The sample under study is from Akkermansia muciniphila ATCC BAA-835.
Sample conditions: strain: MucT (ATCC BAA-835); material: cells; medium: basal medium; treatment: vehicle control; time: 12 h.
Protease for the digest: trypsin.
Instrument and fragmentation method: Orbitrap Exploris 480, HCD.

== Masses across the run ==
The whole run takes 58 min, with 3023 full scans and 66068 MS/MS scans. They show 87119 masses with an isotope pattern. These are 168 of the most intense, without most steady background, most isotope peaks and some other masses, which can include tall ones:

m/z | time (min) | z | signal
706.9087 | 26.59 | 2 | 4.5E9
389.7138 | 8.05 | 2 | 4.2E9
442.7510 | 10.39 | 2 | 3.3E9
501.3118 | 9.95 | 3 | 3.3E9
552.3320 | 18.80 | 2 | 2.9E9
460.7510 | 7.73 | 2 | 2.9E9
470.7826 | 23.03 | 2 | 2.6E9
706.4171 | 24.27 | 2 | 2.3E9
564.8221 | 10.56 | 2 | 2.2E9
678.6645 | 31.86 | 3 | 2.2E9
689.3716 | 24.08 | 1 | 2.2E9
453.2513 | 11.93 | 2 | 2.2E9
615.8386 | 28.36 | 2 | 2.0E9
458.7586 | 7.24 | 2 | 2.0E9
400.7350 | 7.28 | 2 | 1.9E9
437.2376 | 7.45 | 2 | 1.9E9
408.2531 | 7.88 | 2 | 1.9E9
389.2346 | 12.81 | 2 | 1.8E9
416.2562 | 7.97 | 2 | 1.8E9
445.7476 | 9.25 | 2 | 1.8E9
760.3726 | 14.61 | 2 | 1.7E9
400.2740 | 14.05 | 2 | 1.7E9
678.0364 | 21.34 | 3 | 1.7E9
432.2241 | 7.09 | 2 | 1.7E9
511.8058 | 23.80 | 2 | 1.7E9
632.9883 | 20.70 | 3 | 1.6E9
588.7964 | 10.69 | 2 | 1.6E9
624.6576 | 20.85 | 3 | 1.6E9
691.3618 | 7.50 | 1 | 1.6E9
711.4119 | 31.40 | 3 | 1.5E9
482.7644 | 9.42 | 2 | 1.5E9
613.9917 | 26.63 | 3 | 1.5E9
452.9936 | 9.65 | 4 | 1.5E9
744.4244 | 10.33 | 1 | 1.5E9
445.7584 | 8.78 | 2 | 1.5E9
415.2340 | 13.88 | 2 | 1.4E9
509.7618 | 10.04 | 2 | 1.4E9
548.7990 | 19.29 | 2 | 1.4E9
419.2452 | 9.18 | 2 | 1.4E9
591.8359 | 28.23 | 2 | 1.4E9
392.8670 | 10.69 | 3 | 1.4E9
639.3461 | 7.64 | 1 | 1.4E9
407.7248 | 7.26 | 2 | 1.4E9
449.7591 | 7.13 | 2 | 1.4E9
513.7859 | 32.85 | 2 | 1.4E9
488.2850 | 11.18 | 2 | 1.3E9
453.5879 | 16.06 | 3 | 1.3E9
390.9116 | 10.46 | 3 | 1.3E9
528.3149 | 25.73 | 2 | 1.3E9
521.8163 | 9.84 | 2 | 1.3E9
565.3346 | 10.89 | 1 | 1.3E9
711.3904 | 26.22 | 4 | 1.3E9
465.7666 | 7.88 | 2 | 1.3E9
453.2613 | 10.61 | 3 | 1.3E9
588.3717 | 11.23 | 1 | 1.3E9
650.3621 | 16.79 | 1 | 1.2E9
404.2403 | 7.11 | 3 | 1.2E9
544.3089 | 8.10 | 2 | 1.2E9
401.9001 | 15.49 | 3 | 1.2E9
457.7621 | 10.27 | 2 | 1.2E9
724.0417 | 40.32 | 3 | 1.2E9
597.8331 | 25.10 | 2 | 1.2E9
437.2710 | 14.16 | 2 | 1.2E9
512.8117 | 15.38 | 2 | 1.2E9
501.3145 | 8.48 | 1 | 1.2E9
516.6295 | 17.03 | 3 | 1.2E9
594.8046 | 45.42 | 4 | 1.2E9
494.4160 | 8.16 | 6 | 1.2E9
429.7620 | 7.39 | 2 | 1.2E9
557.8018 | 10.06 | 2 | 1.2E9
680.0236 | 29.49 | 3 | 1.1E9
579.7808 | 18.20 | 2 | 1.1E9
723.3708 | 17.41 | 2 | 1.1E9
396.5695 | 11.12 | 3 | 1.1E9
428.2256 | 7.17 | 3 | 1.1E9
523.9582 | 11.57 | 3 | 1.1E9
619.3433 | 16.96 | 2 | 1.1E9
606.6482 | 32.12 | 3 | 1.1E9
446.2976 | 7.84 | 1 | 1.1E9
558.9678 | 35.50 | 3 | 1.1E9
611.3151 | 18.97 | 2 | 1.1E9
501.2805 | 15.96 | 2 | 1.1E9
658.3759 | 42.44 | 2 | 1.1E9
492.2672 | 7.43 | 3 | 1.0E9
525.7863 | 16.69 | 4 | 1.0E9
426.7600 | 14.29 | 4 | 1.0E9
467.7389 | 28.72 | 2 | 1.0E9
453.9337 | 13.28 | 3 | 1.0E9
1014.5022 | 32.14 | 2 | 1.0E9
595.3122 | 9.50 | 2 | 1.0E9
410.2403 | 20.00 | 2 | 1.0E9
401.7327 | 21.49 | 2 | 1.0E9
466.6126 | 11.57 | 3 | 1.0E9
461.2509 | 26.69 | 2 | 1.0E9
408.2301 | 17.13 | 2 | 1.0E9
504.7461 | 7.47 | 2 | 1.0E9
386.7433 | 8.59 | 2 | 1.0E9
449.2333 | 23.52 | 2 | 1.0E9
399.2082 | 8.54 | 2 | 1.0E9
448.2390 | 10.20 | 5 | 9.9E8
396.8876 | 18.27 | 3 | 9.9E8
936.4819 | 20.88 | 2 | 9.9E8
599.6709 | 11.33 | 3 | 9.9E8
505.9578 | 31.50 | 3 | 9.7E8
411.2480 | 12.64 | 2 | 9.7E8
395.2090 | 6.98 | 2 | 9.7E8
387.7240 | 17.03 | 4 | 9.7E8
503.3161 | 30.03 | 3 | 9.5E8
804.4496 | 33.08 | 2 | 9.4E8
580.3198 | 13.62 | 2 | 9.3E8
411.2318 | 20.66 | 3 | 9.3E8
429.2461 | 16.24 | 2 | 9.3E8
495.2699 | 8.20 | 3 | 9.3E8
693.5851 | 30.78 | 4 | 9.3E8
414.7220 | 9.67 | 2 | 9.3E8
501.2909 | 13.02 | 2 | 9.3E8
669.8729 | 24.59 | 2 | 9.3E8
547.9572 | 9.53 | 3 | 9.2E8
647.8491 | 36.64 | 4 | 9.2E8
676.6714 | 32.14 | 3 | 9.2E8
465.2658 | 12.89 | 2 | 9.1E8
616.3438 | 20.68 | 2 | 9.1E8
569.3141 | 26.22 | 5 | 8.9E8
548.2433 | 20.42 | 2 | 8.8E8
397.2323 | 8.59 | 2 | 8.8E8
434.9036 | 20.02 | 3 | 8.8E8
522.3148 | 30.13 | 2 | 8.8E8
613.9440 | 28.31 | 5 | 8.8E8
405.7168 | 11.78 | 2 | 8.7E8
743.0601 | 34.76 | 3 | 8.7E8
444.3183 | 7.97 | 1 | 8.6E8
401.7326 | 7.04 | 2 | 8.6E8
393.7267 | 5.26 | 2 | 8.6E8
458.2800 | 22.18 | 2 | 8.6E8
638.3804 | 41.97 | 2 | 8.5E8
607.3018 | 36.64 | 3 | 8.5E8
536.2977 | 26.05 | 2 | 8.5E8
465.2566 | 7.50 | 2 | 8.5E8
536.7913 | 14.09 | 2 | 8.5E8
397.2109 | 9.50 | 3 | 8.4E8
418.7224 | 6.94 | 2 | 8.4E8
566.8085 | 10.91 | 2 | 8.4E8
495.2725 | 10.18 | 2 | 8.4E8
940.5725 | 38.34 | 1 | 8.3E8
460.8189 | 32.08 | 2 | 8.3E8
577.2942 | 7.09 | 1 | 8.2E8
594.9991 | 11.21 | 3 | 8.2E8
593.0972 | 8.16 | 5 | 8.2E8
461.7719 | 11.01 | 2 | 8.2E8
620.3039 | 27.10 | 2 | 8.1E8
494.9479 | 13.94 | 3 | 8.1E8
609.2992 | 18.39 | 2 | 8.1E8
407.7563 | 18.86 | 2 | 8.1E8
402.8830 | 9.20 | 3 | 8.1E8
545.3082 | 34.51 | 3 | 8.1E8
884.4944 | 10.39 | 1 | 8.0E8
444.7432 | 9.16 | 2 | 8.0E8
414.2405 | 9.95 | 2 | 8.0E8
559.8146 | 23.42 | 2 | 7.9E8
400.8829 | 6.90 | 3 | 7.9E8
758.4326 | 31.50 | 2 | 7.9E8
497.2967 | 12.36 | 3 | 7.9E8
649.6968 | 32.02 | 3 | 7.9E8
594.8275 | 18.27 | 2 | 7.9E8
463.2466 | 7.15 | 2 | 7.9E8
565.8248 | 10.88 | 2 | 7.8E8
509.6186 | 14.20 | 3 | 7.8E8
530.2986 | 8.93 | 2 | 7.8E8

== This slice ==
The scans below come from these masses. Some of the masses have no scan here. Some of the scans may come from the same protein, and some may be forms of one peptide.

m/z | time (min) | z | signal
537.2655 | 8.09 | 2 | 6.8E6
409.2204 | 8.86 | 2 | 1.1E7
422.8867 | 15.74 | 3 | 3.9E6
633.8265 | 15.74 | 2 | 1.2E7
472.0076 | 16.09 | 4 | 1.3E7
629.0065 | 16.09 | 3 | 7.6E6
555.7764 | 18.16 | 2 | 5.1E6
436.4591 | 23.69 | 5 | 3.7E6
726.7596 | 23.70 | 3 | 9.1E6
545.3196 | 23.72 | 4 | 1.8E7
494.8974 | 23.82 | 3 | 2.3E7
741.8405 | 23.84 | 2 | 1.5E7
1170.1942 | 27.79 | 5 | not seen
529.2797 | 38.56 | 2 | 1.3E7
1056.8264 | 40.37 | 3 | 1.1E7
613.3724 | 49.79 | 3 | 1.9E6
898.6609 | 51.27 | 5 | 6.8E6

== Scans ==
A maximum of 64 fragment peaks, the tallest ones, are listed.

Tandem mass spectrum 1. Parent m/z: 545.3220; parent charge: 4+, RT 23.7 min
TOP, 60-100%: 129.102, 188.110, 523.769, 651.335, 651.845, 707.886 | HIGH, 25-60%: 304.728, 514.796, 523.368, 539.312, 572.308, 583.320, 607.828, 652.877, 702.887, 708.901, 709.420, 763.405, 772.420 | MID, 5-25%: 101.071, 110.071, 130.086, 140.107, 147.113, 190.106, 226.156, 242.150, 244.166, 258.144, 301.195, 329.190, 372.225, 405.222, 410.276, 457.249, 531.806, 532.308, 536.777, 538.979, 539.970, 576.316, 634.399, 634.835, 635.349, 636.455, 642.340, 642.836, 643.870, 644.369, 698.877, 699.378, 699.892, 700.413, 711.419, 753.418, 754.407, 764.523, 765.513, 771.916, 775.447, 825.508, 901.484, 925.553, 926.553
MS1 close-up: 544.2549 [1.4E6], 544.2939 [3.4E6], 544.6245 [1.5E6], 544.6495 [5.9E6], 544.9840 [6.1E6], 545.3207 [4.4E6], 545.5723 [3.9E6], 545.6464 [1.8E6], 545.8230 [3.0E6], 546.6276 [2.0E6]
Marked peaks:
y1 +K 147.113
y9^2 514.796
y10^2 +D 572.308
y11^2 +A 607.828
y13^2 +LS 707.886
y14^2 +Q 771.916
b2 +PK 226.156
b4 +IA 410.276
y1-H2O 129.102
y1-NH3 130.086
y2-H2O 258.144
y12-H2O^2 642.340
y12-NH3^2 642.836
y13-H2O^2 698.877
y13-NH3^2 699.378
y14-NH3^2 763.405
immonium Q 101.071
y14^2 13C 772.420
Top candidate: PKIALIQLSADARPSVNKEK
Estimated probability: 99%
Next best: none in contention
From: Nitrilase/cyanide hydratase and apolipoprotein N-acyltransferase (Amuc_2118, B2UPP9)

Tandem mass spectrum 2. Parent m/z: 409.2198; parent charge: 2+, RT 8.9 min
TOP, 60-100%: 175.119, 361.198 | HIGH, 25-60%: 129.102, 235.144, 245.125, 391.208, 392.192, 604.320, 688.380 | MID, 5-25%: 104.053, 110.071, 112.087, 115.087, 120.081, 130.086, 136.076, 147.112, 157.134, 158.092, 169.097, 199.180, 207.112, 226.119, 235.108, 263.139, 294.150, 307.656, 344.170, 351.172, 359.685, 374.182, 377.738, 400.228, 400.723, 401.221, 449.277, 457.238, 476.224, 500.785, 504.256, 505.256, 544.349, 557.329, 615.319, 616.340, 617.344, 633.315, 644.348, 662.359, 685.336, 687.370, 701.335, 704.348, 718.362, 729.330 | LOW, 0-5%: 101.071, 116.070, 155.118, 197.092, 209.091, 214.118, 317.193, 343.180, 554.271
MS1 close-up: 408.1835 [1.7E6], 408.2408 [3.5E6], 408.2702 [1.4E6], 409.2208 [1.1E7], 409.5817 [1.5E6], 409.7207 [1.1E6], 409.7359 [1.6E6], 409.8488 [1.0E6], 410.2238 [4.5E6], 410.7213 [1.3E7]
Marked peaks:
y1 +R 175.119
y4 +AQM 505.256
y5 +Q 633.315
y6 +A 704.348
y1-NH3 158.092
y6-NH3^2 344.170
a2 157.134
immonium Q 101.071
immonium M 104.053
immonium R-NH3 112.087
Top candidate: IAQAQMR
Estimated probability: 70%
Next best: another sequence or form (confidence 30%)
From: Replication-associated recombination protein A (Amuc_0027, B2UL85), if the peptide is right

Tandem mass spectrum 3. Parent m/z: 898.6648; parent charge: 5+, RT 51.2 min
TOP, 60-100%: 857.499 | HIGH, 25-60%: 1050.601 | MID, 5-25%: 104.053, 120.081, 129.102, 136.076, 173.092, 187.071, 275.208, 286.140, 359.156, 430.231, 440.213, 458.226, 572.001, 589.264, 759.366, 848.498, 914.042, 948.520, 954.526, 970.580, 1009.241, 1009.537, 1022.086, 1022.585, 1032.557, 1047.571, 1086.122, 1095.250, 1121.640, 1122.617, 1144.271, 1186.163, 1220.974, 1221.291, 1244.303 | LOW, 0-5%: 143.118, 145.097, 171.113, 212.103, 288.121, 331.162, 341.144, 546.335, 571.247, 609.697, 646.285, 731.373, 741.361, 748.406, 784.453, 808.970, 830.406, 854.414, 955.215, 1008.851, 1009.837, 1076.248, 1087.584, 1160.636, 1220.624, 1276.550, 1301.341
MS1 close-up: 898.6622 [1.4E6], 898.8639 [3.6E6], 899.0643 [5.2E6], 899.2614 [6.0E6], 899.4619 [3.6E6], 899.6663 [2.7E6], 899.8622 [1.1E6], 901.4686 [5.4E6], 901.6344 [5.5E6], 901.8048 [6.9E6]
Marked peaks: nothing assigned
Top candidate: unknown

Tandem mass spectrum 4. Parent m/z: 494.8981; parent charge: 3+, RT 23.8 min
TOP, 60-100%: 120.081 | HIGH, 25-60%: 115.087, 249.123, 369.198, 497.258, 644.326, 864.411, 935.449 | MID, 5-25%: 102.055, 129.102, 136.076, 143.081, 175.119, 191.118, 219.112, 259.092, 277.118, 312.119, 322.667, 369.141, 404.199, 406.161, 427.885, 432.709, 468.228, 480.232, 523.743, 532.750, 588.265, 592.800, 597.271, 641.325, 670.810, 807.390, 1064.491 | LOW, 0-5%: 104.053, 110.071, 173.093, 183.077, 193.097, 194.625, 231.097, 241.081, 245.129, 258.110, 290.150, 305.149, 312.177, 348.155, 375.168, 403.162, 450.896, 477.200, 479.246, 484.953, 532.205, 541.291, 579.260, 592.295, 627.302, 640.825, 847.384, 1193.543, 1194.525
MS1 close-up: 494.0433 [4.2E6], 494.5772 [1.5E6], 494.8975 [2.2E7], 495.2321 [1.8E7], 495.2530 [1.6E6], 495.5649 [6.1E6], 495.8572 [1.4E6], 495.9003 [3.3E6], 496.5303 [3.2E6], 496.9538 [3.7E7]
Marked peaks:
y1 +R 175.119
y2 +H 312.177
y3 +G 369.198
y4 +Q 497.258
y5 +F 644.326
y5^2 322.667
y6 +Y 807.390
y6^2 404.199
y7 +G 864.411
y7^2 432.709
y8 +A 935.449
y8^2 468.228
y9 +E 1064.491
y9^2 532.750
y10 +E 1193.543
y10^2 597.271
y11^2 +F 670.810
b2 +AA 143.081
b3 +F 290.150
y4-H2O 479.246
y4-NH3 480.232
y5-NH3 627.302
y7-NH3 847.384
y9-H2O^2 523.743
y10-H2O^2 588.265
a2 115.087
internal AF-CO 191.118
internal AF 219.112
internal EE-CO 231.097
internal EE-H2O 241.081
internal FE-CO 249.123
internal EAG 258.110
internal EE 259.092
internal FE 277.118
internal AFE 348.155
internal FEE 406.161
internal AFEE 477.200
immonium E 102.055
immonium H 110.071
immonium F 120.081
immonium Y 136.076
Top candidate: AAFEEAGYFQGHR
Estimated probability: 99%
Next best: none in contention
From: Phosphoesterase (Amuc_2046, B2UP85)

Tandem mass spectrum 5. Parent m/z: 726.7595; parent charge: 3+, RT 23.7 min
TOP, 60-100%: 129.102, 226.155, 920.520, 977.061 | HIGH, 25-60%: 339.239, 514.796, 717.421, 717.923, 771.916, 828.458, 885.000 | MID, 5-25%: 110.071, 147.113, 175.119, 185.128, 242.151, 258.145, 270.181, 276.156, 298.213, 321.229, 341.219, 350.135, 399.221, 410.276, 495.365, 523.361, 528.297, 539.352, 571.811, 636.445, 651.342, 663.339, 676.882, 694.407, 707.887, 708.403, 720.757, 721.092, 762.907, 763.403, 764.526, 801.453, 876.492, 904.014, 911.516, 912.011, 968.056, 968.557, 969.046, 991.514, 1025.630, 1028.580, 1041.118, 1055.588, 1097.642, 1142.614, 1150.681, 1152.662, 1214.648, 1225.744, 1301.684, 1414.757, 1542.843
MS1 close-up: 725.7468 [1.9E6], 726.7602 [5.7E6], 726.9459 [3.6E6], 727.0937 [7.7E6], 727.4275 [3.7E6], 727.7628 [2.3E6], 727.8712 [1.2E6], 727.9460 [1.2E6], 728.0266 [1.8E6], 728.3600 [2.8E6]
The same neutral mass as scan 1, at another charge and at about the same time. The peaks in common include that scan's b2, b4, y1, y9^2, y13^2 and y14^2.
Marked peaks:
y1 +K 147.113
y2 +E 276.156
y7 801.453
y9 +AR 1028.580
y9^2 514.796
y11 +AD 1214.648
y12 +S 1301.684
y12^2 651.342
y13 +L 1414.757
y13^2 707.887
y14^2 +Q 771.916
y15^2 +I 828.458
y16^2 +L 885.000
y17^2 +A 920.520
y18^2 +I 977.061
y19^2 +K 1041.118
y19^3 694.407
b2 +PK 226.155
b3 +I 339.239
b4 +A 410.276
b5 +L 523.361
b6 +I 636.445
b11 1150.681
y1-H2O 129.102
y2-H2O 258.145
y14-H2O^2 762.907
y14-NH3^2 763.403
y16-NH3^2 876.492
y17-H2O^2 911.516
y17-NH3^2 912.011
y18-H2O^2 968.056
b3-H2O 321.229
a5 495.365
p-H2O^3 720.757
internal IA 185.128
internal IQ 242.151
internal IAL 298.213
p-H2O^3 13C 721.092
y18-H2O^2 13C 968.557
Top candidate: PKIALIQLSADARPSVNKEK
Estimated probability: 99%
Next best: none in contention
From: Nitrilase/cyanide hydratase and apolipoprotein N-acyltransferase (Amuc_2118, B2UPP9)

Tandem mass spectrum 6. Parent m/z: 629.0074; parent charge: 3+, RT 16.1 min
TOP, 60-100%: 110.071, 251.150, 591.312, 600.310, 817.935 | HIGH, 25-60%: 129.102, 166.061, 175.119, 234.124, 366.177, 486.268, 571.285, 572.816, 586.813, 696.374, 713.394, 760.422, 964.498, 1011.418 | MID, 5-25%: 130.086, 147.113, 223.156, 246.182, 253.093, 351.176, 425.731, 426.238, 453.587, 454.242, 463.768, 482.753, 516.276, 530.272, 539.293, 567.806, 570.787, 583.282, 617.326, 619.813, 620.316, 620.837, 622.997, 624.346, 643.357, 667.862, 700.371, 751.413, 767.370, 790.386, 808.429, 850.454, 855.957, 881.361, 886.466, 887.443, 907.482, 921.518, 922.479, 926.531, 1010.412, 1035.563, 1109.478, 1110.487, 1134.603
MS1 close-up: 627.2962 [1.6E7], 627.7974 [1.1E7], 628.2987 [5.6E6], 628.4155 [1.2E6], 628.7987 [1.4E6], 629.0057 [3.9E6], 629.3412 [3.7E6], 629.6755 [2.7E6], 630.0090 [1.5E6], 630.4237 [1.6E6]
Marked peaks:
y1 +R 175.119
y4 +PVD 486.268
y5 +N 600.310
y6 +I 713.394
y7 +H 850.454
y7^2 425.731
y8 +G 907.482
y8^2 454.242
y9 +G 964.498
y9^2 482.753
y10^2 +I 539.293
y11 +G 1134.603
y11^2 567.806
y12^2 +I 624.346
y13^2 +S 667.862
y14^2 +G 696.374
y15^2 +K 760.422
y16^2 +D 817.935
y17^2 +H 886.466
y17^3 591.312
b2 +LH 251.150
b3 +D 366.177
b7 751.413
b8 +G 808.429
b9 +I 921.518
b11 +GG 1035.563
b12^2 +H 586.813
b13^2 +I 643.357
b14^2 +N 700.371
b17^2 +PVD 855.957
y5-NH3 583.282
b6-H2O 620.316
a2 223.156
p-H2O^3 622.997
internal HD 253.093
immonium H 110.071
Top candidate: LHDKGSIGIGGHINPVDR
Estimated probability: 99%
Next best: none in contention
From: Phosphoesterase (Amuc_2046, B2UP85)

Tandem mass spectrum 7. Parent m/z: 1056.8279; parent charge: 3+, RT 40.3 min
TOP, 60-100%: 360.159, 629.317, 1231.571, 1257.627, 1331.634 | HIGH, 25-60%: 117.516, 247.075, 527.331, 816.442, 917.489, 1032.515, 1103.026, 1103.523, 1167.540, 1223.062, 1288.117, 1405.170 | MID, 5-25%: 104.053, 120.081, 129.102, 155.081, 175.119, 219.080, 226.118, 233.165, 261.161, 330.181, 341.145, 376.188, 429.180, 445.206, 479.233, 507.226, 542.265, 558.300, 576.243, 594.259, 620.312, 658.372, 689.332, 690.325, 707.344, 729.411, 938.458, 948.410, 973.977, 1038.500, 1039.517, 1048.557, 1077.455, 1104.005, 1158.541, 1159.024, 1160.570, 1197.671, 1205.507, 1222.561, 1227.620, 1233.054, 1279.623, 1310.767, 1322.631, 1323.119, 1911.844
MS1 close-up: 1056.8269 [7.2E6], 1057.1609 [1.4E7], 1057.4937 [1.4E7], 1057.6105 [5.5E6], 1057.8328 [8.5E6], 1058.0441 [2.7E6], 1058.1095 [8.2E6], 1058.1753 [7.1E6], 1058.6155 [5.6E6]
Marked peaks:
y1 +R 175.119
y5 527.331
y6 +M 658.372
y7 +A 729.411
y8 +S 816.442
y9 +T 917.489
y10 +D 1032.515
y12 +GA 1160.570
y13 +P 1257.627
y13^2 629.317
y18^2 938.458
y19^2 +A 973.977
y20^2 +E 1038.500
y21^2 +E 1103.026
y22^2 +E 1167.540
y23^2 +Q 1231.571
y24^2 +L 1288.117
y25^2 +S 1331.634
y26^2 +F 1405.170
b2 +MD 247.075
b3 +L 360.159
b4 +F 507.226
b5 +S 594.259
b6 +L 707.344
b16 1911.844
y13-H2O^2 620.312
y22-H2O^2 1158.541
y22-NH3^2 1159.024
y23-H2O^2 1222.561
y23-NH3^2 1223.062
y25-H2O^2 1322.631
y25-NH3^2 1323.119
b6-H2O 689.332
b10-NH3 1205.507
a2 219.080
a4 479.233
internal PG 155.081
internal PGA 226.118
internal LF-CO 233.165
internal LF 261.161
internal PGAD 341.145
internal DLF 376.188
immonium M 104.053
immonium F 120.081
y21^2 13C 1103.523
Top candidate: MDLFSLQEEEAREGFEPGADTSAMPLAAR
Estimated probability: 99%
Next best: none in contention
From: Replication-associated recombination protein A (Amuc_0027, B2UL85)

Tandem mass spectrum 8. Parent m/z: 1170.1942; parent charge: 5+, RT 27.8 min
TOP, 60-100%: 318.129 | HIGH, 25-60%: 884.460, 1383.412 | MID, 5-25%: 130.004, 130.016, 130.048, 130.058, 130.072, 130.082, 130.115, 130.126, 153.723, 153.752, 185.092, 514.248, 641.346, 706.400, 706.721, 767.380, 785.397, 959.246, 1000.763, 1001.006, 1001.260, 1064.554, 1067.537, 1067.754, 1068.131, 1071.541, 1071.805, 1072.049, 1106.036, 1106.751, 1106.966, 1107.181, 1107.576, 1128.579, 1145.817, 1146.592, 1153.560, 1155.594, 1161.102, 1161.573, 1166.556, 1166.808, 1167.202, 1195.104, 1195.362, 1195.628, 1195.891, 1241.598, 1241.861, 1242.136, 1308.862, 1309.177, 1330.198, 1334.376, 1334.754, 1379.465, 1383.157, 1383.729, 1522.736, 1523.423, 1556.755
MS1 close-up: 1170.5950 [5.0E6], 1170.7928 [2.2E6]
Marked peaks: nothing assigned
Top candidate: unidentified

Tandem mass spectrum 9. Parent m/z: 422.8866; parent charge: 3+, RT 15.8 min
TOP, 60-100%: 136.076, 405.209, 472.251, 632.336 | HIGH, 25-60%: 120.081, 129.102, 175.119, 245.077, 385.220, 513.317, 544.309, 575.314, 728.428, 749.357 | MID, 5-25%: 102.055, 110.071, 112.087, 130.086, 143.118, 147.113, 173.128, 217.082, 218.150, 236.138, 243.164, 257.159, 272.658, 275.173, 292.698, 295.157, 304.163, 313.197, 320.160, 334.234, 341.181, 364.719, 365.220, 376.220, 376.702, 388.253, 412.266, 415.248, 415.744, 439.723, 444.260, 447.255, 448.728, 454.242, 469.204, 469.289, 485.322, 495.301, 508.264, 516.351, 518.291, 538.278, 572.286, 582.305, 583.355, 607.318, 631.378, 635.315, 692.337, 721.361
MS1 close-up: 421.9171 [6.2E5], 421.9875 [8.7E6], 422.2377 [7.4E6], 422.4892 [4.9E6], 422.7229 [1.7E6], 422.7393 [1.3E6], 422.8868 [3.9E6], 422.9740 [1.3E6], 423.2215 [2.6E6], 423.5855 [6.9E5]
Marked peaks:
y1 +R 175.119
y2 +E 304.163
y3 +T 405.209
y4 +I 518.291
y5 +G 575.314
y6 +G 632.336
b3 +RID 385.220
b4 +S 472.251
b5 +Y 635.315
b6 +G 692.337
b7 +G 749.357
b4-H2O 454.242
a4 444.260
a5 607.318
a7 721.361
immonium E 102.055
immonium R-NH3 112.087
immonium Y 136.076
Top candidate: RIDSYGGITER
Estimated probability: 99%
Next best: none in contention
From: Nitrilase/cyanide hydratase and apolipoprotein N-acyltransferase (Amuc_2118, B2UPP9)
Likely interfering peptide: GVRVTVDETPDKIGAK (4+, m/z 421.99): y1 147.113, y2 218.150, y3 275.173, b3 313.197, y4 388.253, b4 412.266, b5 513.317, y5 516.351, y6 631.378, y7 728.428

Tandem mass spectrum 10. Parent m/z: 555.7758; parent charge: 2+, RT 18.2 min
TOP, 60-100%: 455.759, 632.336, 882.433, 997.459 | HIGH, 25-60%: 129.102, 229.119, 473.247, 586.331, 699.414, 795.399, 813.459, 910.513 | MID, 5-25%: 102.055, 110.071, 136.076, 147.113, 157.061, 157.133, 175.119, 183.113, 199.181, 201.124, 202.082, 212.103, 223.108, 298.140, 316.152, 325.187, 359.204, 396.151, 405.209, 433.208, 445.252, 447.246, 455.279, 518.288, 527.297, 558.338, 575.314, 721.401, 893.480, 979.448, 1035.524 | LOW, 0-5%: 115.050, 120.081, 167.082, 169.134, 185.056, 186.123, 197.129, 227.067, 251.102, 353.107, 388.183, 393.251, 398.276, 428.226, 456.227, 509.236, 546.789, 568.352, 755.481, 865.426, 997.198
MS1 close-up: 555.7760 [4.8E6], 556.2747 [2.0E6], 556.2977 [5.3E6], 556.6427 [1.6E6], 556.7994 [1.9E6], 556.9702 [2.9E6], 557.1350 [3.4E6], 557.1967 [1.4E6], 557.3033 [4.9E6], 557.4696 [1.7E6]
Against scan 9, the neutral mass is about 156.10 Da lighter. Recurring here: that scan's y1, y3, y4, y5 and y6. Shifted by that mass: that scan's b3 to 229.119 (b2 here), b4 to 316.152 (b3 here).
Marked peaks:
y1 +R 175.119
y3 +TE 405.209
y4 +I 518.288
y5 +G 575.314
y6 +G 632.336
y7 +Y 795.399
y8 +S 882.433
y9 +D 997.459
b2 +ID 229.119
b3 +S 316.152
y3-NH3 388.183
y8-NH3^2 433.208
y9-H2O 979.448
b3-H2O 298.140
a2 201.124
internal GG 115.050
internal SY-CO 223.108
internal SY 251.102
immonium E 102.055
immonium Y 136.076
Top candidate: IDSYGGITER
Estimated probability: 99%
Next best: none in contention
From: Nitrilase/cyanide hydratase and apolipoprotein N-acyltransferase (Amuc_2118, B2UPP9)
Likely interfering peptide: SNPNLLNPSR (2+, m/z 556.30): b2 202.082, y3 359.204, y4 473.247, y5 586.331, y6 699.414, y7 813.459, y8 910.513

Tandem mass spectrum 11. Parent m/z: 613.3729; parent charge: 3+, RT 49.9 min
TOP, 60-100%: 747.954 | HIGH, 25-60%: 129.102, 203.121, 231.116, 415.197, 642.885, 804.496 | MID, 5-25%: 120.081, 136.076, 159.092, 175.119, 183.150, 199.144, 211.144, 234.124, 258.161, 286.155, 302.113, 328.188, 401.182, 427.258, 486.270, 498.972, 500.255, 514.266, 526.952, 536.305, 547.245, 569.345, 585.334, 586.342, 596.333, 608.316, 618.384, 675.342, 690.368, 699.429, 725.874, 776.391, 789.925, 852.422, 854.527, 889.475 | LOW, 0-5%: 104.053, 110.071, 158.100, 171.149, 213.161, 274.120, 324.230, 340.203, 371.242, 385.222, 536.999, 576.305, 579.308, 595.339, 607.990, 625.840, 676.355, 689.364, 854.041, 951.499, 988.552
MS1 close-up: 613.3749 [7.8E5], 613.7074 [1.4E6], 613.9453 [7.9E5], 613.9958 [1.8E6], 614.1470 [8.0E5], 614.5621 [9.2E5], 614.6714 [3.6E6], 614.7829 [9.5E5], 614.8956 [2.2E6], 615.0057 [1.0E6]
Marked peaks:
y1 +R 175.119
y6^2 371.242
y10^2 586.342
y11^2 +L 642.885
y12^2 +L 699.429
y13^2 +P 747.954
y13^3 498.972
y14^2 +L 804.496
b2 +MV 231.116
a2 203.121
internal LPL 324.230
internal EVR 385.222
immonium M 104.053
Top candidate: MVLPLLTSLEVRLTPR
Estimated probability: 99%
Next best: none in contention
From: ApaG domain-containing protein (Amuc_1768, B2UMN0)
Likely interfering peptide: NFKAEVYVLTKEEGGR (3+, m/z 613.99): y5 547.245, y6 675.342, b6 689.364, y7 776.391, b7 852.422, y8 889.475, b8 951.499

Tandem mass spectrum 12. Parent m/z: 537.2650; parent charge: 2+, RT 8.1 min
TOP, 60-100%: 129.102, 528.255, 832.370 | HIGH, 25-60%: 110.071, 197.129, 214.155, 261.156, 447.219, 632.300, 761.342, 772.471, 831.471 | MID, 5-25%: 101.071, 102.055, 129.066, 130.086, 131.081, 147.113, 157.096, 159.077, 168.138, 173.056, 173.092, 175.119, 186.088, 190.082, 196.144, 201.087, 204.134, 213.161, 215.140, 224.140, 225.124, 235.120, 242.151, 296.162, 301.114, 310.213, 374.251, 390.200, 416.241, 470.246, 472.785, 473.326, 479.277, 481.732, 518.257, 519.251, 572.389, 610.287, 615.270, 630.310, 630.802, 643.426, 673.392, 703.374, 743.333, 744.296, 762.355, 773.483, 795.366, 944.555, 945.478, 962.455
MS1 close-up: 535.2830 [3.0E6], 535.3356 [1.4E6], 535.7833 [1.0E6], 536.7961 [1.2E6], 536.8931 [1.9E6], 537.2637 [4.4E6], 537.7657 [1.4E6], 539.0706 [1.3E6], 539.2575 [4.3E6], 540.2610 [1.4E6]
Marked peaks:
y1 +K 147.113
y2 +G 204.134
y3 +G 261.156
y4 +E 390.200
y5 +G 447.219
y6 +A 518.257
y7 +N 632.300
y8 +E 761.342
b2 +QL 242.151
y1-H2O 129.102
y1-NH3 130.086
y7-NH3 615.270
y8-H2O 743.333
b2-H2O 224.140
b2-NH3 225.124
b3-NH3 296.162
b6-NH3 610.287
b8-H2O 795.366
a1 101.071
a2 214.155
p-H2O^2 528.255
internal AG 129.066
internal AE-CO 173.092
internal NA 186.088
internal AE 201.087
internal GEGG 301.114
immonium E 102.055
Top candidate: QLAENAGEGGK
Estimated probability: 99%
Next best: none in contention
From: Replication-associated recombination protein A (Amuc_0027, B2UL85)

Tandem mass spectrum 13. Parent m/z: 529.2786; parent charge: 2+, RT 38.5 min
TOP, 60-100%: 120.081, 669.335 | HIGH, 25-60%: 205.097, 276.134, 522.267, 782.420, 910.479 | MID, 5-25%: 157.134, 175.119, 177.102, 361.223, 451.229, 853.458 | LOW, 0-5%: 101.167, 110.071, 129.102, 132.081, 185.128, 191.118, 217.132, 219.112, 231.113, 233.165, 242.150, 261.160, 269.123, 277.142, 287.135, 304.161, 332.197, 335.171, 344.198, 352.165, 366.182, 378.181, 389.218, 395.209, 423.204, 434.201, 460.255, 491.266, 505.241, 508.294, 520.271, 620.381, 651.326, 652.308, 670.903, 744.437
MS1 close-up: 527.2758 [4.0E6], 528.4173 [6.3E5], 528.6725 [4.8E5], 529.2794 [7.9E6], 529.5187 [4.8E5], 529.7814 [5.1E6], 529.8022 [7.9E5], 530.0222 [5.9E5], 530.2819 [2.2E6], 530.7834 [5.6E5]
Marked peaks:
y1 +R 175.119
y2 +E 304.161
y3 +F 451.229
y4 +A 522.267
y5 +F 669.335
y5^2 335.171
y6 +L 782.420
y7 +A 853.458
y8 +G 910.479
b2 +FG 205.097
b3 +A 276.134
b4 +L 389.218
y2-NH3 287.135
y3-NH3 434.201
y4-NH3 505.241
y5-H2O 651.326
y5-NH3 652.308
a2 177.102
a4 361.223
p-H2O^2 520.271
internal AL-CO 157.134
internal AL 185.128
internal FA-CO 191.118
internal FA 219.112
internal LF-CO 233.165
internal GAL 242.150
internal LF 261.160
internal ALF 332.197
internal FAF 366.182
immonium F 120.081
Top candidate: FGALFAFER
Estimated probability: 99%
Next best: none in contention
From: Diadenylate cyclase (dacA, B2UNC7)

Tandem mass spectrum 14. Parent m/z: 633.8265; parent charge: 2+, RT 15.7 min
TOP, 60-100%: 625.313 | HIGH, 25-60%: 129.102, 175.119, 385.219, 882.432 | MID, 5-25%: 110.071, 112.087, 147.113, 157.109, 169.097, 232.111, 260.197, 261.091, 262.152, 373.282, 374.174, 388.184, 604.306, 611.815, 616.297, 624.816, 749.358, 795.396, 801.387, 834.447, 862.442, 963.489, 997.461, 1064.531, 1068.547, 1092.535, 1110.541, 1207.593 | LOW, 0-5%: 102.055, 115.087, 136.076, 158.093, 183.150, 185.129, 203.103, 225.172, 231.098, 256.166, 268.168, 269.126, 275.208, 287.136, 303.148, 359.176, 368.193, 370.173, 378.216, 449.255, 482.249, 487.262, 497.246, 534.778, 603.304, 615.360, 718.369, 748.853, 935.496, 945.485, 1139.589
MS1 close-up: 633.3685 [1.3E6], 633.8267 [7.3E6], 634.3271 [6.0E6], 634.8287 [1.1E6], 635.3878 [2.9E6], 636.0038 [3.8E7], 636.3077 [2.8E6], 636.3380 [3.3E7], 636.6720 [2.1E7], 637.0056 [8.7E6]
The same neutral mass as scan 9, in a different charge state and at about the same time. The peaks in common include that scan's b3, b7 and y1.
Marked peaks:
y1 +R 175.119
y7 795.396
y8 +S 882.432
y9 +D 997.461
y10 +I 1110.541
b3 +RID 385.219
b7 749.358
b8 +I 862.442
b9 +T 963.489
b9^2 482.249
b10 +E 1092.535
y1-H2O 157.109
y1-NH3 158.093
y2-NH3 287.136
y3-NH3 388.184
b3-NH3 368.193
b9-H2O 945.485
a8 834.447
a9 935.496
a10 1064.531
p-H2O^2 624.816
p-NH3^2 625.313
internal TE-CO 203.103
internal TE 231.098
immonium E 102.055
immonium R-NH3 112.087
immonium Y 136.076
Top candidate: RIDSYGGITER
Estimated probability: 99%
Next best: none in contention
From: Nitrilase/cyanide hydratase and apolipoprotein N-acyltransferase (Amuc_2118, B2UPP9)

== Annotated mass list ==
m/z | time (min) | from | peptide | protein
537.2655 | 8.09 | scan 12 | QLAENAGEGGK | Replication-associated recombination protein A (B2UL85)
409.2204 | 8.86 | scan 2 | IAQAQMR (uncertain) | Replication-associated recombination protein A (B2UL85), if the peptide is right
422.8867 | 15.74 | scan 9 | RIDSYGGITER | Nitrilase/cyanide hydratase and apolipoprotein N-acyltransferase (B2UPP9)
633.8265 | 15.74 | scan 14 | RIDSYGGITER | Nitrilase/cyanide hydratase and apolipoprotein N-acyltransferase (B2UPP9)
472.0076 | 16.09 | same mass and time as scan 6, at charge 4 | LHDKGSIGIGGHINPVDR | Phosphoesterase (B2UP85)
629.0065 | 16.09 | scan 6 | LHDKGSIGIGGHINPVDR | Phosphoesterase (B2UP85)
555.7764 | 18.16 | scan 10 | IDSYGGITER | Nitrilase/cyanide hydratase and apolipoprotein N-acyltransferase (B2UPP9)
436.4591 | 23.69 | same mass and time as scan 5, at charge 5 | PKIALIQLSADARPSVNKEK | Nitrilase/cyanide hydratase and apolipoprotein N-acyltransferase (B2UPP9)
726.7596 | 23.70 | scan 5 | PKIALIQLSADARPSVNKEK | Nitrilase/cyanide hydratase and apolipoprotein N-acyltransferase (B2UPP9)
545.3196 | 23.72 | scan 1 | PKIALIQLSADARPSVNKEK | Nitrilase/cyanide hydratase and apolipoprotein N-acyltransferase (B2UPP9)
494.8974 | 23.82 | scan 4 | AAFEEAGYFQGHR | Phosphoesterase (B2UP85)
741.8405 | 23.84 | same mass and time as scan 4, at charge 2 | AAFEEAGYFQGHR | Phosphoesterase (B2UP85)
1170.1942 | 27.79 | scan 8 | not assigned | -
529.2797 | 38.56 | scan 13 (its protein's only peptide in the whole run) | FGALFAFER | dacA (rests on one peptide)
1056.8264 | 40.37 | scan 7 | MDLFSLQEEEAREGFEPGADTSAMPLAAR | Replication-associated recombination protein A (B2UL85)
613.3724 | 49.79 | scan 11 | MVLPLLTSLEVRLTPR | ApaG domain-containing protein (B2UMN0)
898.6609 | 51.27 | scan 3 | not assigned | -

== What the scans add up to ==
- Scans 1, 5, 9, 10 and 14: 3 peptides of Nitrilase/cyanide hydratase and apolipoprotein N-acyltransferase (Amuc_2118, B2UPP9). These scans cover residues 2-21 and 272-282 of its 285 residues.
- Scans 4 and 6: 2 peptides of Phosphoesterase (Amuc_2046, B2UP85). These scans cover residues 15-27 and 86-103 of its 206 residues.
- Scans 7 and 12: 2 peptides of Replication-associated recombination protein A (Amuc_0027, B2UL85). These scans cover residues 1-29 and 447-457 of its 459 residues. Scan 2 may belong here too.